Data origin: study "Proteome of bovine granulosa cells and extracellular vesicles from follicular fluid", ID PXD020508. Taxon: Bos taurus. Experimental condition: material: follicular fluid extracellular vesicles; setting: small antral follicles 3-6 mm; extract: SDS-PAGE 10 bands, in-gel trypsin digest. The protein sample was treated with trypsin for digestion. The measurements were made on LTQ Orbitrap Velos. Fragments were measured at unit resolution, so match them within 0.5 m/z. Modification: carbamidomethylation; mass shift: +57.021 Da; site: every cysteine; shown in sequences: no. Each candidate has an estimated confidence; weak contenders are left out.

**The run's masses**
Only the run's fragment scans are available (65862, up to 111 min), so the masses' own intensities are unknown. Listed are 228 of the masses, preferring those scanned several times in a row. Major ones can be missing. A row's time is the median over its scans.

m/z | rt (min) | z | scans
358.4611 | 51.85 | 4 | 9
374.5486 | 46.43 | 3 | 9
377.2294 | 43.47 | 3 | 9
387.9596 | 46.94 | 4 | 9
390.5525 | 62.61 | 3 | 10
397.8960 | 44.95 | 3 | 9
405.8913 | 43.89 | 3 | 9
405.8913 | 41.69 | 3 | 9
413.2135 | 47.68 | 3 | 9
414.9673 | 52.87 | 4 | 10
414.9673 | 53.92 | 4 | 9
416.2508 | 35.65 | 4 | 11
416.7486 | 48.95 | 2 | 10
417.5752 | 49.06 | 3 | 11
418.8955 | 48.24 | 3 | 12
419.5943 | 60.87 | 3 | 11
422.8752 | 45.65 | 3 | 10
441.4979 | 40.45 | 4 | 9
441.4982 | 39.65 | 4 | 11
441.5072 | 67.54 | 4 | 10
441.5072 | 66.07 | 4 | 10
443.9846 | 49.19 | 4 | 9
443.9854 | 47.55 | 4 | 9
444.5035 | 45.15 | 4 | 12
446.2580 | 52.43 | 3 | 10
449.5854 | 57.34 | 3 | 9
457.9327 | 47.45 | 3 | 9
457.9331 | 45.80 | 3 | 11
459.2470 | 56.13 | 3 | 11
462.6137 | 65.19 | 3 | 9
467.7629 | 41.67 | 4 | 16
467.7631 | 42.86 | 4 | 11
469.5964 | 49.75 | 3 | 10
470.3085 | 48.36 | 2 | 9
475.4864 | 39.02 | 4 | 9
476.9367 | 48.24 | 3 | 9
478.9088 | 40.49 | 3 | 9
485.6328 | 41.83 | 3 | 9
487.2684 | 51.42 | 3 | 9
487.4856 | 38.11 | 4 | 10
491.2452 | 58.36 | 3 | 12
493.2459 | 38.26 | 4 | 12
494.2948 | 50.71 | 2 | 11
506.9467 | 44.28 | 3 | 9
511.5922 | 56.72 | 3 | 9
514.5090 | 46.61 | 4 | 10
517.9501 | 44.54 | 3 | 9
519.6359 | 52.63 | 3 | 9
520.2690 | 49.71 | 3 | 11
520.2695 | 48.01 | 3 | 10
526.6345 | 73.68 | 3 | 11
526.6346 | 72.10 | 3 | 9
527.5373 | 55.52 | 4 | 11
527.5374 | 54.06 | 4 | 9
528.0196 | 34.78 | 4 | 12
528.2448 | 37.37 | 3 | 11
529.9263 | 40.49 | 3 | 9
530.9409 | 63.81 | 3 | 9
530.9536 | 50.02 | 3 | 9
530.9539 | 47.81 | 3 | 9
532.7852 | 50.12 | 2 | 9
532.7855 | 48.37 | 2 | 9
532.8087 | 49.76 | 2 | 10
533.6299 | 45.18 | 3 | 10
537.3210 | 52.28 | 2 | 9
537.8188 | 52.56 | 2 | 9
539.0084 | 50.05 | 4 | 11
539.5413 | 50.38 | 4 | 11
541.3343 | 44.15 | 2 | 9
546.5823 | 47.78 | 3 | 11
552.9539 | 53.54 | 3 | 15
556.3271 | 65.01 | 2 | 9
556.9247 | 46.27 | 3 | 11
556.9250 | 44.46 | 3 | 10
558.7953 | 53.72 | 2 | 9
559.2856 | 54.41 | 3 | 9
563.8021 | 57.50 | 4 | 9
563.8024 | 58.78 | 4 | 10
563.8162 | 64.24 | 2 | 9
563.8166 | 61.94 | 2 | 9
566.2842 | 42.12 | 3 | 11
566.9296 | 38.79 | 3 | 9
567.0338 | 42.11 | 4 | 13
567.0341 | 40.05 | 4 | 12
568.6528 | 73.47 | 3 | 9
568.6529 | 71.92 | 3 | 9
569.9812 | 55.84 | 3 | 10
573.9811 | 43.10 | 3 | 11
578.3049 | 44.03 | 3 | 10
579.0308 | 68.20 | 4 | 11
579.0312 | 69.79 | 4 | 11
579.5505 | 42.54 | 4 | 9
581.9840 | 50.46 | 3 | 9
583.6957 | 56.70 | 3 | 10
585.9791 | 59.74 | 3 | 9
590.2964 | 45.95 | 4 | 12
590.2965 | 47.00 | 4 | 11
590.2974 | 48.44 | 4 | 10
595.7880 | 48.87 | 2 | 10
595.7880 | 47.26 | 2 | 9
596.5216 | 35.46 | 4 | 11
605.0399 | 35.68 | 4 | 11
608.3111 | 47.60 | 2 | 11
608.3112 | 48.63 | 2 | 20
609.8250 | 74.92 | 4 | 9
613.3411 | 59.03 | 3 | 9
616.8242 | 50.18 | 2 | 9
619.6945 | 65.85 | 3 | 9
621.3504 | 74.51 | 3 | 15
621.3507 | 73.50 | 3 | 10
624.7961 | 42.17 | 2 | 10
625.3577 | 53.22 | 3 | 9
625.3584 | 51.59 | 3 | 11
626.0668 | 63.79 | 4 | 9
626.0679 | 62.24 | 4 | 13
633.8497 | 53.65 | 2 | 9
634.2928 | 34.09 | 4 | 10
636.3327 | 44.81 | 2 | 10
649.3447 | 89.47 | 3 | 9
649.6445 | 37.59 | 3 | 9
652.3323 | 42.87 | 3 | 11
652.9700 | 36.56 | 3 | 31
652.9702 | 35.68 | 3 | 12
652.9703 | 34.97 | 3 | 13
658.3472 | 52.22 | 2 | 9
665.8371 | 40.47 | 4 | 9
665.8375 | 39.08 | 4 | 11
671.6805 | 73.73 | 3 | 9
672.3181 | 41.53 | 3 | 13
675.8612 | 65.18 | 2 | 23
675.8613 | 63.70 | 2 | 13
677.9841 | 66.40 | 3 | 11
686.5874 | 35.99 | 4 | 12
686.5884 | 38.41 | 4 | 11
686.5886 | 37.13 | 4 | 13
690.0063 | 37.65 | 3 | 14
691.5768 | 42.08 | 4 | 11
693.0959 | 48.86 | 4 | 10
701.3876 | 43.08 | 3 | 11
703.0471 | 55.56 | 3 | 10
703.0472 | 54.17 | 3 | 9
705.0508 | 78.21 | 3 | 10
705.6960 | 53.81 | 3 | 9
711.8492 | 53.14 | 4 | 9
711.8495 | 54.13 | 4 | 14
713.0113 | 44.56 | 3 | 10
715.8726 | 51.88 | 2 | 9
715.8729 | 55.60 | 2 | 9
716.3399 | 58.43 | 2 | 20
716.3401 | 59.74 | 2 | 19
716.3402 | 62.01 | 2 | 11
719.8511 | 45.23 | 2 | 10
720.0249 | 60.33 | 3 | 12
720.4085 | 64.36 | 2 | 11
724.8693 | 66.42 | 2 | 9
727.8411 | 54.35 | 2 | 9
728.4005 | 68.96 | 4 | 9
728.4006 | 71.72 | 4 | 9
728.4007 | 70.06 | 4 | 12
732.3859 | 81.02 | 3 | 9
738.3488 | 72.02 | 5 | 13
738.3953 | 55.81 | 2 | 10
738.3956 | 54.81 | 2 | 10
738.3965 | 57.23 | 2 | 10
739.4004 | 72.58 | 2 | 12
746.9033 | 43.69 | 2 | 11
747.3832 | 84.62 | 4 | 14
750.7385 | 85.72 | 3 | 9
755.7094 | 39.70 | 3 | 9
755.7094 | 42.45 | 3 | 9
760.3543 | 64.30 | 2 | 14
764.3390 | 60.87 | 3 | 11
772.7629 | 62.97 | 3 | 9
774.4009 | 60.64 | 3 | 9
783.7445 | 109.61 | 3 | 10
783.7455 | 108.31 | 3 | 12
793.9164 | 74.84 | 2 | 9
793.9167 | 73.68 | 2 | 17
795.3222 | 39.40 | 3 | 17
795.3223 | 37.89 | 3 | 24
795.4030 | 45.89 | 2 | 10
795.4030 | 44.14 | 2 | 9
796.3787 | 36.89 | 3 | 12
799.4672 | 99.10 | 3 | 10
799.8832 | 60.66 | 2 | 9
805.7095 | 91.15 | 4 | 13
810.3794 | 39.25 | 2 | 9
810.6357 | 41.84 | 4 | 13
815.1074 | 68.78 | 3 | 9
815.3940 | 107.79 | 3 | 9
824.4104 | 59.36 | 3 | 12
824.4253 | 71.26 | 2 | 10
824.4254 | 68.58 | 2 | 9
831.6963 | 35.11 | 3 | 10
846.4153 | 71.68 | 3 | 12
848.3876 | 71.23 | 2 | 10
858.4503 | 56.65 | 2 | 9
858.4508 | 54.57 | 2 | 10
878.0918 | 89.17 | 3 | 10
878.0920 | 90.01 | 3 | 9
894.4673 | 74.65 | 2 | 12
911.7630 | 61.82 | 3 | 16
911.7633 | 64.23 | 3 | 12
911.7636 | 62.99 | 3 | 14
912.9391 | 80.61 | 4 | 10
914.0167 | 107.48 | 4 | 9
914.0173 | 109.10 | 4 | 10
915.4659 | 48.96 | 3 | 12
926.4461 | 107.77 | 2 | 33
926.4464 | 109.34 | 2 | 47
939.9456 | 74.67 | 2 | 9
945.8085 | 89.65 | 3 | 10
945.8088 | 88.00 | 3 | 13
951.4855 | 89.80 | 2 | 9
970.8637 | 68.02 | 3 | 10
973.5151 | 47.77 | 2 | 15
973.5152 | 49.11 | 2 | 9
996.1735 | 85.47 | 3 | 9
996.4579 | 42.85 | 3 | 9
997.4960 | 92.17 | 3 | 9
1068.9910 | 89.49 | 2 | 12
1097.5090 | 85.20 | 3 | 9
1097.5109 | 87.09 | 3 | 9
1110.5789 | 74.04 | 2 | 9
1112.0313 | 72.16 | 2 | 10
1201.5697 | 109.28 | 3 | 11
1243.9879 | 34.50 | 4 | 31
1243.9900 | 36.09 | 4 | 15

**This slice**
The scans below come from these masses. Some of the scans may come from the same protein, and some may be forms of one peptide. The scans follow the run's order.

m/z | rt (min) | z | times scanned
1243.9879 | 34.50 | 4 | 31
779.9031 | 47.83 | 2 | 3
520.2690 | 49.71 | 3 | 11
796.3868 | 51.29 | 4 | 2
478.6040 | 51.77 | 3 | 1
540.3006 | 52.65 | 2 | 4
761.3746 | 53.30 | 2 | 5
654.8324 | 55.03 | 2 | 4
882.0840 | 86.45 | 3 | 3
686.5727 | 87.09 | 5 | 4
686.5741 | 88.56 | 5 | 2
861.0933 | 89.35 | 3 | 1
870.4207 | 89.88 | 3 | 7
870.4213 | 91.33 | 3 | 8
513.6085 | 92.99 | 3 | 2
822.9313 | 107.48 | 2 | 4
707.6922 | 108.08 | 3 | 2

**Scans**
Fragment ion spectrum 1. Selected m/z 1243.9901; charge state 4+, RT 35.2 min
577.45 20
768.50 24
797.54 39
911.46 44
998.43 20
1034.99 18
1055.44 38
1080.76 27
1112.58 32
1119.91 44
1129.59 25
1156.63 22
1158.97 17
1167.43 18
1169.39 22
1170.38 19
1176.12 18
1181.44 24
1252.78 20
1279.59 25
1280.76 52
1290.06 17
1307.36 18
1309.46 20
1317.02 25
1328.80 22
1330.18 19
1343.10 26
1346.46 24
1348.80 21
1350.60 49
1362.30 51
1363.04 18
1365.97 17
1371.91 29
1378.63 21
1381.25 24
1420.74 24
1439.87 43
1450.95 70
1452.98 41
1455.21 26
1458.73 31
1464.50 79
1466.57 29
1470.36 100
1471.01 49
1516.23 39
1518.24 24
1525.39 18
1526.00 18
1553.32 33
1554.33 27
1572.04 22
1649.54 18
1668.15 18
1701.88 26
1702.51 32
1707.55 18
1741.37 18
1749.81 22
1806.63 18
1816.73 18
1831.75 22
Matched peaks: no assignments
Hits: none found

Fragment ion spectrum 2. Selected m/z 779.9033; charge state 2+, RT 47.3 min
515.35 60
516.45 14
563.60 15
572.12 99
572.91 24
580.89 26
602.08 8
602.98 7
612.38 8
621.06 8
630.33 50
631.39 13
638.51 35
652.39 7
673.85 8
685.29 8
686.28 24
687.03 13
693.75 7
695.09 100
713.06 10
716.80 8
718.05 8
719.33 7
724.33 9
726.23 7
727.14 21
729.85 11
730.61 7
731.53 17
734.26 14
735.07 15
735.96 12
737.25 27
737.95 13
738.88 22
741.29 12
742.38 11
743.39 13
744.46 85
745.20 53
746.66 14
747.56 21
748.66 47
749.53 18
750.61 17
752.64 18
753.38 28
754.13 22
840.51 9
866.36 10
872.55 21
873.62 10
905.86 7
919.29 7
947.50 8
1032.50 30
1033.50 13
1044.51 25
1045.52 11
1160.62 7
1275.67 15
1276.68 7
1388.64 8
Matched peaks: 515.35 -> y4, 630.33 -> y5, 872.55 -> y7, 1032.50 -> y8, 1160.62 -> y9, 580.89 -> y9^2, 1275.67 -> y10, 638.51 -> y10^2, 1388.64 -> y11, 695.09 -> y11^2, 744.46 -> y12^2, 1044.51 -> b9, 612.38 -> y5-H2O, 516.45 -> y4 isotope, 631.39 -> y5 isotope, 873.62 -> y7 isotope, 1033.50 -> y8 isotope, 1045.52 -> b9 isotope, 1276.68 -> y10 isotope
Hits: {"AVIDQCNKDNILR": "99%"}

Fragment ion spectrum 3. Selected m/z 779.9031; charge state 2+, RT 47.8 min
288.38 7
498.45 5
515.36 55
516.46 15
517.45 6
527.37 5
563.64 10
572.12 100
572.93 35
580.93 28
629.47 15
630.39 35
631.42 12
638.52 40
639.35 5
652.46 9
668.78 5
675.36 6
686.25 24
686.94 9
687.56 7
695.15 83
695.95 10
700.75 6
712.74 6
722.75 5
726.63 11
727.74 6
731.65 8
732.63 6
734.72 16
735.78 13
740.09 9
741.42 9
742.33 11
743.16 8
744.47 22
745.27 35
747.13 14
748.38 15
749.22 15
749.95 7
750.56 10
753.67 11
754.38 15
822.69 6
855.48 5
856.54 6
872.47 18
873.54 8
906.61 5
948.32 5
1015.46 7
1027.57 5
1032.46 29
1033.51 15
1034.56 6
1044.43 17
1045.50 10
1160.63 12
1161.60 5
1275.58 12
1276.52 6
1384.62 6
Same precursor as scan 2 and at about the same time. The peaks in common include that scan's y7, y8, y9, y9^2, y10, y10^2, y11^2 and y12^2.
Matched peaks: 288.38 -> y2, 515.36 -> y4, 630.39 -> y5, 872.47 -> y7, 1032.46 -> y8, 1160.63 -> y9, 580.93 -> y9^2, 1275.58 -> y10, 638.52 -> y10^2, 695.15 -> y11^2, 744.47 -> y12^2, 527.37 -> b5, 1044.43 -> b9, 1384.62 -> b12, 741.42 -> y6-NH3, 855.48 -> y7-NH3, 1015.46 -> y8-NH3, 629.47 -> y10-H2O^2, 1027.57 -> b9-NH3, 516.46 -> y4 isotope, 631.42 -> y5 isotope, 873.54 -> y7 isotope, 1033.51 -> y8 isotope, 1045.50 -> b9 isotope, 1161.60 -> y9 isotope, 1276.52 -> y10 isotope
Hits: {"AVIDQCNKDNILR": "99%"}

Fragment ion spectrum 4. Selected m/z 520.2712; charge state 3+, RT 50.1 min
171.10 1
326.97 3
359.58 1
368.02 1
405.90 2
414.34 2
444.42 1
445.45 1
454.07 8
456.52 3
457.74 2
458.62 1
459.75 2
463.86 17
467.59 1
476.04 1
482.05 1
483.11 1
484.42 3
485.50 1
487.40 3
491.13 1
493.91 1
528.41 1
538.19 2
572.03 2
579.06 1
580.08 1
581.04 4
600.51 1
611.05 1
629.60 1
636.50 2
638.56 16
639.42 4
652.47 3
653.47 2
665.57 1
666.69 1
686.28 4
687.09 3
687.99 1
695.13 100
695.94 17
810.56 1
Same neutral mass as scan 3, in a different charge state, but 2 min later. The peaks in common include that scan's y9^2, y10^2 and y11^2.
Matched peaks: 581.04 -> y9^2, 638.56 -> y10^2, 695.13 -> y11^2, 463.86 -> y11^3
Hits: {"AVIDQCNKDNILR": "95%"}

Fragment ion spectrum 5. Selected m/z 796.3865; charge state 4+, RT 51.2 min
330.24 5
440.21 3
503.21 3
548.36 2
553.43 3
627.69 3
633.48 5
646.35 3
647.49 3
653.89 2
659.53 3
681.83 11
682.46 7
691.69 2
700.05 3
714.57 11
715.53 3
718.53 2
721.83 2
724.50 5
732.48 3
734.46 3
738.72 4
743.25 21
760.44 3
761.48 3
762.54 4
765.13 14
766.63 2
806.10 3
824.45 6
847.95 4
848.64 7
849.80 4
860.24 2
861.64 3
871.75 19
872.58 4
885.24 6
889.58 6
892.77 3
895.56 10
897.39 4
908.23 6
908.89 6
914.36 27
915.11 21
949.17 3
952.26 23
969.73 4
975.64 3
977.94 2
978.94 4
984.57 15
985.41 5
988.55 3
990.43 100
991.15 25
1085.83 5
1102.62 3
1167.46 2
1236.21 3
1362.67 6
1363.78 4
Matched peaks: 659.53 -> y6, 760.44 -> y7, 897.39 -> y8, 806.10 -> y15^2, 949.17 -> y18^2, 871.75 -> y25^3, 895.56 -> y26^3, 914.36 -> y27^3, 952.26 -> y28^3, 990.43 -> y29^3, 743.25 -> b15^2 or y7-NH3, 984.57 -> y29-H2O^3 or y29-NH3^3
Hits: {"TIDLGAAAHYTGDKASPDQNASTHTPQSSLK": "99%"}

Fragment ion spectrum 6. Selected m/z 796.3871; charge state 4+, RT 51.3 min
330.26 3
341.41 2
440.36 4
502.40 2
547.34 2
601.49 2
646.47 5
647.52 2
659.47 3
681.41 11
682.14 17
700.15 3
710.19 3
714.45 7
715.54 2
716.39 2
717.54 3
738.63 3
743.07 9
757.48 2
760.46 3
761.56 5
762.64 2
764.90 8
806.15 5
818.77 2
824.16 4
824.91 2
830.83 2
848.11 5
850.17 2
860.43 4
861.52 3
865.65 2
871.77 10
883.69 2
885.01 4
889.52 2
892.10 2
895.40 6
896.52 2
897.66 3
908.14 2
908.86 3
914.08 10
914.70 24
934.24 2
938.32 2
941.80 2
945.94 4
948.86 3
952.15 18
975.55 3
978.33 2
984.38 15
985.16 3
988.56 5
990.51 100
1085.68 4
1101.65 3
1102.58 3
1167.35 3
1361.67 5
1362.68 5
Same precursor as scan 5 and at about the same time. The peaks in common include that scan's y6, y7, y8, y15^2, y25^3, y27^3, y28^3 and y29^3.
Matched peaks: 659.47 -> y6, 760.46 -> y7, 897.66 -> y8, 806.15 -> y15^2, 885.01 -> y17^2, 1167.35 -> y22^2, 871.77 -> y25^3, 914.08 -> y27^3, 952.15 -> y28^3, 990.51 -> y29^3, 743.07 -> b15^2, 984.38 -> y29-H2O^3
Hits: {"TIDLGAAAHYTGDKASPDQNASTHTPQSSLK": "99%"}

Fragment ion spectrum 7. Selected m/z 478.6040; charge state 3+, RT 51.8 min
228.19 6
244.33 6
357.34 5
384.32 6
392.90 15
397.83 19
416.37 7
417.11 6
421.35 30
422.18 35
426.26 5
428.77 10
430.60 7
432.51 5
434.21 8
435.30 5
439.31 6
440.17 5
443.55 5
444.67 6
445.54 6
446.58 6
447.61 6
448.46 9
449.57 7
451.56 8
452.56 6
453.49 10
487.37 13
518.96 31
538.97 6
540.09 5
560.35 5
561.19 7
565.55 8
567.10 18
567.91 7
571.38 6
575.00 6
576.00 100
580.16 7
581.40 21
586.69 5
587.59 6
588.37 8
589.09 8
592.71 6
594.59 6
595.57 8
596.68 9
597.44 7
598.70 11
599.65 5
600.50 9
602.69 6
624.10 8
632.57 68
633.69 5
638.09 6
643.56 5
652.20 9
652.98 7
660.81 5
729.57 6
Matched peaks: 397.83 -> y6^2, 518.96 -> y8^2, 576.00 -> y9^2, 632.57 -> y10^2, 422.18 -> y10^3, 453.49 -> b8^2 or y7-H2O^2
Hits: {"GLLNLEHQRTPR": "90%"}

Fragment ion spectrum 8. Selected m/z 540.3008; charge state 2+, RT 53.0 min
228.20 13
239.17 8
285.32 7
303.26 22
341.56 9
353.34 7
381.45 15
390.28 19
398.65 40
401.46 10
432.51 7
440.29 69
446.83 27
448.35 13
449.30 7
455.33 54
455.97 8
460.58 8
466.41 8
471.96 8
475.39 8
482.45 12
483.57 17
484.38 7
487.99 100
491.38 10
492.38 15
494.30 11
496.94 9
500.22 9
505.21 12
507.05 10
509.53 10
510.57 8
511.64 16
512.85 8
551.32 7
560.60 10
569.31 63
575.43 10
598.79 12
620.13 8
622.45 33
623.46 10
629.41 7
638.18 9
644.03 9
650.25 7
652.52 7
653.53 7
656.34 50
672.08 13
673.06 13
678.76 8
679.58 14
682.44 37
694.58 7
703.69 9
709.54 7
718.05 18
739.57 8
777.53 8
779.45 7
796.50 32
Matched peaks: 303.26 -> y2, 440.29 -> y3, 569.31 -> y4, 682.44 -> y5, 796.50 -> y6, 398.65 -> y6^2, 455.33 -> y7^2, 777.53 -> b7, 551.32 -> y4-H2O, 779.45 -> y6-NH3, 494.30 -> b5-NH3, 622.45 -> b6-H2O
Hits: {"GLLNLEHQR": "99%"}

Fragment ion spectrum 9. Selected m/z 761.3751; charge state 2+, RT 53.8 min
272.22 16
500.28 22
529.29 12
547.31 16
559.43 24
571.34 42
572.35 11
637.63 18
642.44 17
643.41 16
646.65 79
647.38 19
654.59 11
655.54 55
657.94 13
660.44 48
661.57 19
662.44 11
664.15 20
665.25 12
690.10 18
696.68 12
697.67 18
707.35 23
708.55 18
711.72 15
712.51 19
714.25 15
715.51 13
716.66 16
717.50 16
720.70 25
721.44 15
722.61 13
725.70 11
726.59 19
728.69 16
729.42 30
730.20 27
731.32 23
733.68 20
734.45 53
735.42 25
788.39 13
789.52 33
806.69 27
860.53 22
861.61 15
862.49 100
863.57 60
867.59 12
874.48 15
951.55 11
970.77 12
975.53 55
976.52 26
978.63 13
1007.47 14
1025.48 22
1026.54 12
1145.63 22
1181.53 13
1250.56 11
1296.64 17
Matched peaks: 272.22 -> y2, 500.28 -> y4, 571.34 -> y5, 734.45 -> y6, 862.49 -> y7, 975.53 -> y8, 1145.63 -> y10, 646.65 -> y11^2, 547.31 -> b5, 660.44 -> b6, 788.39 -> b7, 951.55 -> b8, 1250.56 -> b11, 529.29 -> b5-H2O, 642.44 -> b6-H2O, 572.35 -> y5 isotope, 661.57 -> b6 isotope, 735.42 -> y6 isotope, 863.57 -> y7 isotope, 976.52 -> y8 isotope
Hits: {"TQM(+15.99)GLIQYANNPR": "99%"}

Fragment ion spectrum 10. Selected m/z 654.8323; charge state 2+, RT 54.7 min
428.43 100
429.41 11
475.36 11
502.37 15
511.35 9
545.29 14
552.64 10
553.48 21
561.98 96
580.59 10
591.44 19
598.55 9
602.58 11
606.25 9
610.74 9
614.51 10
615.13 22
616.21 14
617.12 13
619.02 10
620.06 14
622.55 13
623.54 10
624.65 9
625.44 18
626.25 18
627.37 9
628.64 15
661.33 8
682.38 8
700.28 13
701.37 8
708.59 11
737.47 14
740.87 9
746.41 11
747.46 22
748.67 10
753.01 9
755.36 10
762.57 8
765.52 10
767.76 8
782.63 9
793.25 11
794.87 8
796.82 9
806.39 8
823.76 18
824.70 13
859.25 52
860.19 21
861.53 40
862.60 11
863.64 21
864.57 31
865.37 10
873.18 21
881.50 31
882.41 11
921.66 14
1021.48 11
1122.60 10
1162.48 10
Matched peaks: 428.43 -> y4, 591.44 -> y5, 747.46 -> y7, 861.53 -> y8, 1021.48 -> y9, 511.35 -> y9^2, 1122.60 -> y10, 561.98 -> y10^2, 661.33 -> b6, 881.50 -> b8, 545.29 -> b5-NH3, 429.41 -> y4 isotope, 862.60 -> y8 isotope, 882.41 -> b8 isotope
Hits: {"SVTCNVGYPALK": "99%"}

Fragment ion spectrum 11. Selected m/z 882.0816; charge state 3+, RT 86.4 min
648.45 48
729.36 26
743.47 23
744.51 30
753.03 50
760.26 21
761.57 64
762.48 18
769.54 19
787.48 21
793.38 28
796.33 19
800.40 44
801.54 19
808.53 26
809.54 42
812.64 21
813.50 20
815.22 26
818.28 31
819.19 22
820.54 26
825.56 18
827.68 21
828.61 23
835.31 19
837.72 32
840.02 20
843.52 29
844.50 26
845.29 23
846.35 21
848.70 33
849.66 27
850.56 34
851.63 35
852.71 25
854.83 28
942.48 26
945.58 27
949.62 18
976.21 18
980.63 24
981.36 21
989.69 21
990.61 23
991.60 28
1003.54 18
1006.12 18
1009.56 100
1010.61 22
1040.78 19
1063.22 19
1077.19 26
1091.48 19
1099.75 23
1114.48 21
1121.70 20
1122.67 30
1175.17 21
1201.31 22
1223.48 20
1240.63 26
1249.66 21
Matched peaks: 648.45 -> y6, 761.57 -> y7, 1009.56 -> y9, 1122.67 -> y10, 848.70 -> y22^3, 729.36 -> b6, 843.52 -> b7, 1003.54 -> b8, 818.28 -> b14^2, 942.48 -> b16^2, 1249.66 -> b22^2, 743.47 -> y7-H2O, 744.51 -> y7-NH3, 991.60 -> y9-H2O, 753.03 -> b13-H2O^2, 809.54 -> b14-H2O^2, 762.48 -> y7 isotope, 1010.61 -> y9 isotope
Hits: {"TFHETLNCCGSNTLM(+15.99)TLTTSVLK": "90%"}

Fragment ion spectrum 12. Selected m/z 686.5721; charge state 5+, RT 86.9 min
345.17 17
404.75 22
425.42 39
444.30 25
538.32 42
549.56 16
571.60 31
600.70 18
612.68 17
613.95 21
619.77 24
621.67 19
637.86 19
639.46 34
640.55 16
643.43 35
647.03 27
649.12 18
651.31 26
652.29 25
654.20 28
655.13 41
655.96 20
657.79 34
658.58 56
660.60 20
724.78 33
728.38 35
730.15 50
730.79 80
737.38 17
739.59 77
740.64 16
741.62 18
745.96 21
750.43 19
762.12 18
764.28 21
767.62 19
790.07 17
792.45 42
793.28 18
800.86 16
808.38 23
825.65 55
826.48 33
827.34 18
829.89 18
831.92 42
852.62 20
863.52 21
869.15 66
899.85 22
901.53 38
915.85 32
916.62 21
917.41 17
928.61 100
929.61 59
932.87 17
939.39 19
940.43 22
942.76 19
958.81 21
Matched peaks: 425.42 -> y3, 538.32 -> y4, 639.46 -> y5, 825.65 -> y6, 940.43 -> y7, 792.45 -> y21^3, 901.53 -> y24^3, 728.38 -> b6, 655.13 -> y17^3 or b17^3, 640.55 -> y5 isotope, 826.48 -> y6 isotope
Hits: {"LSFQHDPETSVLILRKPGVNVASDWTIHLR": "99%"}

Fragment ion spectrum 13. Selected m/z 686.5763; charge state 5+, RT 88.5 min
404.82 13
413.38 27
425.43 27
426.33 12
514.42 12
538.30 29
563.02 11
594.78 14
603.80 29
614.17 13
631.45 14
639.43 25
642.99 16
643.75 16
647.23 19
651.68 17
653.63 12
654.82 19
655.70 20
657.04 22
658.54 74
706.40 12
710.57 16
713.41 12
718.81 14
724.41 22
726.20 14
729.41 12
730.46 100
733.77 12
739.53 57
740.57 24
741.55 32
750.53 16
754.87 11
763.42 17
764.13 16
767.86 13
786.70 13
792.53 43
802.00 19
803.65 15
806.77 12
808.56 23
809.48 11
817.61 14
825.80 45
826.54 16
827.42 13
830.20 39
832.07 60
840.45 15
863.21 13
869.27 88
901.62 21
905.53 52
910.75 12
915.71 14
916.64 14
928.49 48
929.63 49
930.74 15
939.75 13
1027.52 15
Same precursor as scan 12, but 2 min later. Recurring here: scan 12's y3, y4, y5, y6 and y21^3.
Matched peaks: 425.43 -> y3, 538.30 -> y4, 639.43 -> y5, 825.80 -> y6, 730.46 -> y19^3, 792.53 -> y21^3, 413.38 -> b7^2 or y6^2, 808.56 -> y6-NH3 or b7-NH3
Hits: {"LSFQHDPETSVLILRKPGVNVASDWTIHLR": "90%"}

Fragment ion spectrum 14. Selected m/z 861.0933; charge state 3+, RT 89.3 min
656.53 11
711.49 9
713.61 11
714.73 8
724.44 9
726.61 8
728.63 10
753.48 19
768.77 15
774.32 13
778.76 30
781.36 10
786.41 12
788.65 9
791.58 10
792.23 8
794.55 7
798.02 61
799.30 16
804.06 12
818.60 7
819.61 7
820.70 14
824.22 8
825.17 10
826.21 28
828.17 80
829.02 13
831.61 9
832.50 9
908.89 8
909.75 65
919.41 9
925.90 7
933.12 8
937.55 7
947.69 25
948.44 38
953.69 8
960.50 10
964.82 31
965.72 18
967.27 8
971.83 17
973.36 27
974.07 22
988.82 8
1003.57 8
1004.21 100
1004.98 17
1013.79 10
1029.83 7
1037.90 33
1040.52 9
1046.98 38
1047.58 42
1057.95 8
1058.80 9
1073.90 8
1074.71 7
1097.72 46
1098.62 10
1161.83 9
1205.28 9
Matched peaks: 713.61 -> y12^2, 828.17 -> y15^2, 909.75 -> y16^2, 1046.98 -> y18^2, 1161.83 -> y20^2, 1205.28 -> y21^2, 832.50 -> y7-NH3, 967.27 -> b9-NH3, 1097.72 -> y9 or y19^2
Hits: {"ATSQTFQYGGDLTNTFKAIQYAR": "90%"}

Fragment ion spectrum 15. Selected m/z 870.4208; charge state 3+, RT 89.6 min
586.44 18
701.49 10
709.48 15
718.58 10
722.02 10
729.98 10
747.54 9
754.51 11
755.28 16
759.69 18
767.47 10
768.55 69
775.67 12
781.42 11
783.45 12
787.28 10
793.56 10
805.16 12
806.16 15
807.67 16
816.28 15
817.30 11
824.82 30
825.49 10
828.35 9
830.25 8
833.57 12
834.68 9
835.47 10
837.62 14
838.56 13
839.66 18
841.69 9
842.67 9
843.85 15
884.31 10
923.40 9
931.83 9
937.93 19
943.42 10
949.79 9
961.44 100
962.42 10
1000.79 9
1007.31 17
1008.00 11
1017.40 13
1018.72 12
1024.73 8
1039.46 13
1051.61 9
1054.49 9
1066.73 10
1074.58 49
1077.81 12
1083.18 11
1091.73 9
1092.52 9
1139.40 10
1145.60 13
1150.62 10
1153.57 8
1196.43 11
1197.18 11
Matched peaks: 747.54 -> y7, 961.44 -> y9, 1074.58 -> y10, 1145.60 -> y11, 701.49 -> y13^2, 793.56 -> y15^2, 781.42 -> b6, 768.55 -> b13^2, 824.82 -> b14^2, 962.42 -> y9 isotope
Hits: {"DVKQFYDQALQQAIVDDDANNAK": "90%"}

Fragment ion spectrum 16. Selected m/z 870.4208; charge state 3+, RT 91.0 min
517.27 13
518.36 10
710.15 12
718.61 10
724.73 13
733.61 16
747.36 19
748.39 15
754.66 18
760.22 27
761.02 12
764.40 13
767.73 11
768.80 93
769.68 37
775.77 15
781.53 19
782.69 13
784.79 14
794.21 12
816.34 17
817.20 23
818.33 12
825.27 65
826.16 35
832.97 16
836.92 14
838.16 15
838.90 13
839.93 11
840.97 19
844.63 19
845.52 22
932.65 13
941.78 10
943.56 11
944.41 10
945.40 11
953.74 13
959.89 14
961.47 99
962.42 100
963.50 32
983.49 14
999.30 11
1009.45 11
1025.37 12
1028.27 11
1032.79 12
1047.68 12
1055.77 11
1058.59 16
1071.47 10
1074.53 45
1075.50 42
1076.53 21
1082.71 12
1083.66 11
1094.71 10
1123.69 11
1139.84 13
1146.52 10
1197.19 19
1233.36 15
Same precursor as scan 15. Recurring here: scan 15's b6, b13^2, b14^2, y7, y9 and y10.
Matched peaks: 517.27 -> y5, 747.36 -> y7, 961.47 -> y9, 1074.53 -> y10, 781.53 -> b6, 768.80 -> b13^2, 825.27 -> b14^2, 1082.71 -> b19^2, 1139.84 -> b20^2, 764.40 -> b6-NH3
Hits: {"DVKQFYDQALQQAIVDDDANNAK": "90%"}

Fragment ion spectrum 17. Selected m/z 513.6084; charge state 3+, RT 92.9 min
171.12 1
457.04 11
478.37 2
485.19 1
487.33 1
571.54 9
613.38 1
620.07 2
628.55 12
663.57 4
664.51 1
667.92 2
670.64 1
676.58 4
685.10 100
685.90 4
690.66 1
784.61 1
Matched peaks: 478.37 -> y8^2, 571.54 -> y9^2, 628.55 -> y10^2, 685.10 -> y11^2, 457.04 -> y11^3
Hits: {"GILNWHQFLEGPK": "99%"}

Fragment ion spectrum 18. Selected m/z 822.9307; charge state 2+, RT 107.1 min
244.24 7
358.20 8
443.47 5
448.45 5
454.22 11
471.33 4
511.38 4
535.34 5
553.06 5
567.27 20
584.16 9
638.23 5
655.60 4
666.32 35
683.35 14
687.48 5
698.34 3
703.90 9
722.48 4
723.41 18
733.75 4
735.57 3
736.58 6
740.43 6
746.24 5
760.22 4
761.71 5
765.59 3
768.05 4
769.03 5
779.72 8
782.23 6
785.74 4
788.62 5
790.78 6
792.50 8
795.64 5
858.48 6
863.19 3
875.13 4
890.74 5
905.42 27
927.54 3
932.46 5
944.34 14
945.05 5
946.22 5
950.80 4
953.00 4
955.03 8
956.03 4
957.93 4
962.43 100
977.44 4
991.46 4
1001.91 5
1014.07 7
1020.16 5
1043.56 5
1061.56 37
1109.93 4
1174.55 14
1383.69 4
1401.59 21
Matched peaks: 244.24 -> y2, 535.34 -> y5, 905.42 -> y8, 962.43 -> y9, 1061.56 -> y10, 1174.55 -> y11, 358.20 -> b3, 471.33 -> b4, 584.16 -> b5, 683.35 -> b6, 740.43 -> b7, 1401.59 -> b13, 944.34 -> y9-H2O, 1043.56 -> y10-H2O, 454.22 -> b4-NH3, 567.27 -> b5-NH3, 666.32 -> b6-NH3, 722.48 -> b7-H2O, 723.41 -> b7-NH3, 1383.69 -> b13-H2O
Hits: {"GNWLLVGSPWSGFPK": "99%"}

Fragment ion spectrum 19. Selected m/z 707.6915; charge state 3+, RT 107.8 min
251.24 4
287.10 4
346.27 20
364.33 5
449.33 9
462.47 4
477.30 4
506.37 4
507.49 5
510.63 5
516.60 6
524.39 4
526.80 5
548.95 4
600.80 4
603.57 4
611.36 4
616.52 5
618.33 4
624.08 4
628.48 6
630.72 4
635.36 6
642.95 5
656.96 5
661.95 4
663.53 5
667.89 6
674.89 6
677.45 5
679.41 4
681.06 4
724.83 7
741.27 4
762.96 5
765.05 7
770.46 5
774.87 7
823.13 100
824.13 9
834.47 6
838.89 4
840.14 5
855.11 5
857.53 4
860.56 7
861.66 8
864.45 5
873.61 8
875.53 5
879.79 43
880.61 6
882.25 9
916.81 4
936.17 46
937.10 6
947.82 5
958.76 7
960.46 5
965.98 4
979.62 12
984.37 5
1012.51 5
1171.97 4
Matched peaks: 823.13 -> y12^2, 879.79 -> y13^2, 936.17 -> y14^2, 979.62 -> y15^2, 251.24 -> b2, 364.33 -> b3, 477.30 -> b4, 346.27 -> b3-H2O, 449.33 -> a4
Hits: {"YSLLPFWYTLFYQSHR": "90%"}

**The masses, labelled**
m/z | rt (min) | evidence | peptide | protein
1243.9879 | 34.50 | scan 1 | unlabelled | -
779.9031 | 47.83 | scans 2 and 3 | AVIDQCNKDNILR | ITGA2
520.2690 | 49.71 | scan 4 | AVIDQCNKDNILR | ITGA2
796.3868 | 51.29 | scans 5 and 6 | TIDLGAAAHYTGDKASPDQNASTHTPQSSLK | CLINT1
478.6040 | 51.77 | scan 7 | GLLNLEHQRTPR | GANAB
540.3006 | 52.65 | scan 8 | GLLNLEHQR | GANAB
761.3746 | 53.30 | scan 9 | TQM(+15.99)GLIQYANNPR | ITGA2
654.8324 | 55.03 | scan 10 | SVTCNVGYPALK | ITGA2
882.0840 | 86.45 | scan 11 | TFHETLNCCGSNTLM(+15.99)TLTTSVLK | CD81
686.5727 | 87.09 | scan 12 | LSFQHDPETSVLILRKPGVNVASDWTIHLR | GANAB
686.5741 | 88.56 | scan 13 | LSFQHDPETSVLILRKPGVNVASDWTIHLR | GANAB
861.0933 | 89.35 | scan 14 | ATSQTFQYGGDLTNTFKAIQYAR | ITGA2
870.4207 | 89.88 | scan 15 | DVKQFYDQALQQAIVDDDANNAK | CD81
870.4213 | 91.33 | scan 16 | DVKQFYDQALQQAIVDDDANNAK | CD81
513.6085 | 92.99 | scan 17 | GILNWHQFLEGPK | a variant or close relative of ITGA2
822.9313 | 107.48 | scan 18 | GNWLLVGSPWSGFPK | ITGA2
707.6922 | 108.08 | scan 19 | YSLLPFWYTLFYQSHR | GANAB

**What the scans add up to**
- Scans 2, 3, 4, 9, 10, 14, 17 and 18: 6 peptides of Integrin alpha-2 (ITGA2, P53710) or of its close relatives.
- Scans 7, 8, 12, 13 and 19: 4 peptides of Neutral alpha-glucosidase AB (GANAB, F1N6Y1). These scans cover residues 174-185, 727-742 and 937-966 of its 966 residues.
- Scans 11, 15 and 16: 2 peptides of CD81 antigen (CD81, Q3ZCD0). These scans cover residues 122-144 and 149-171 of its 236 residues.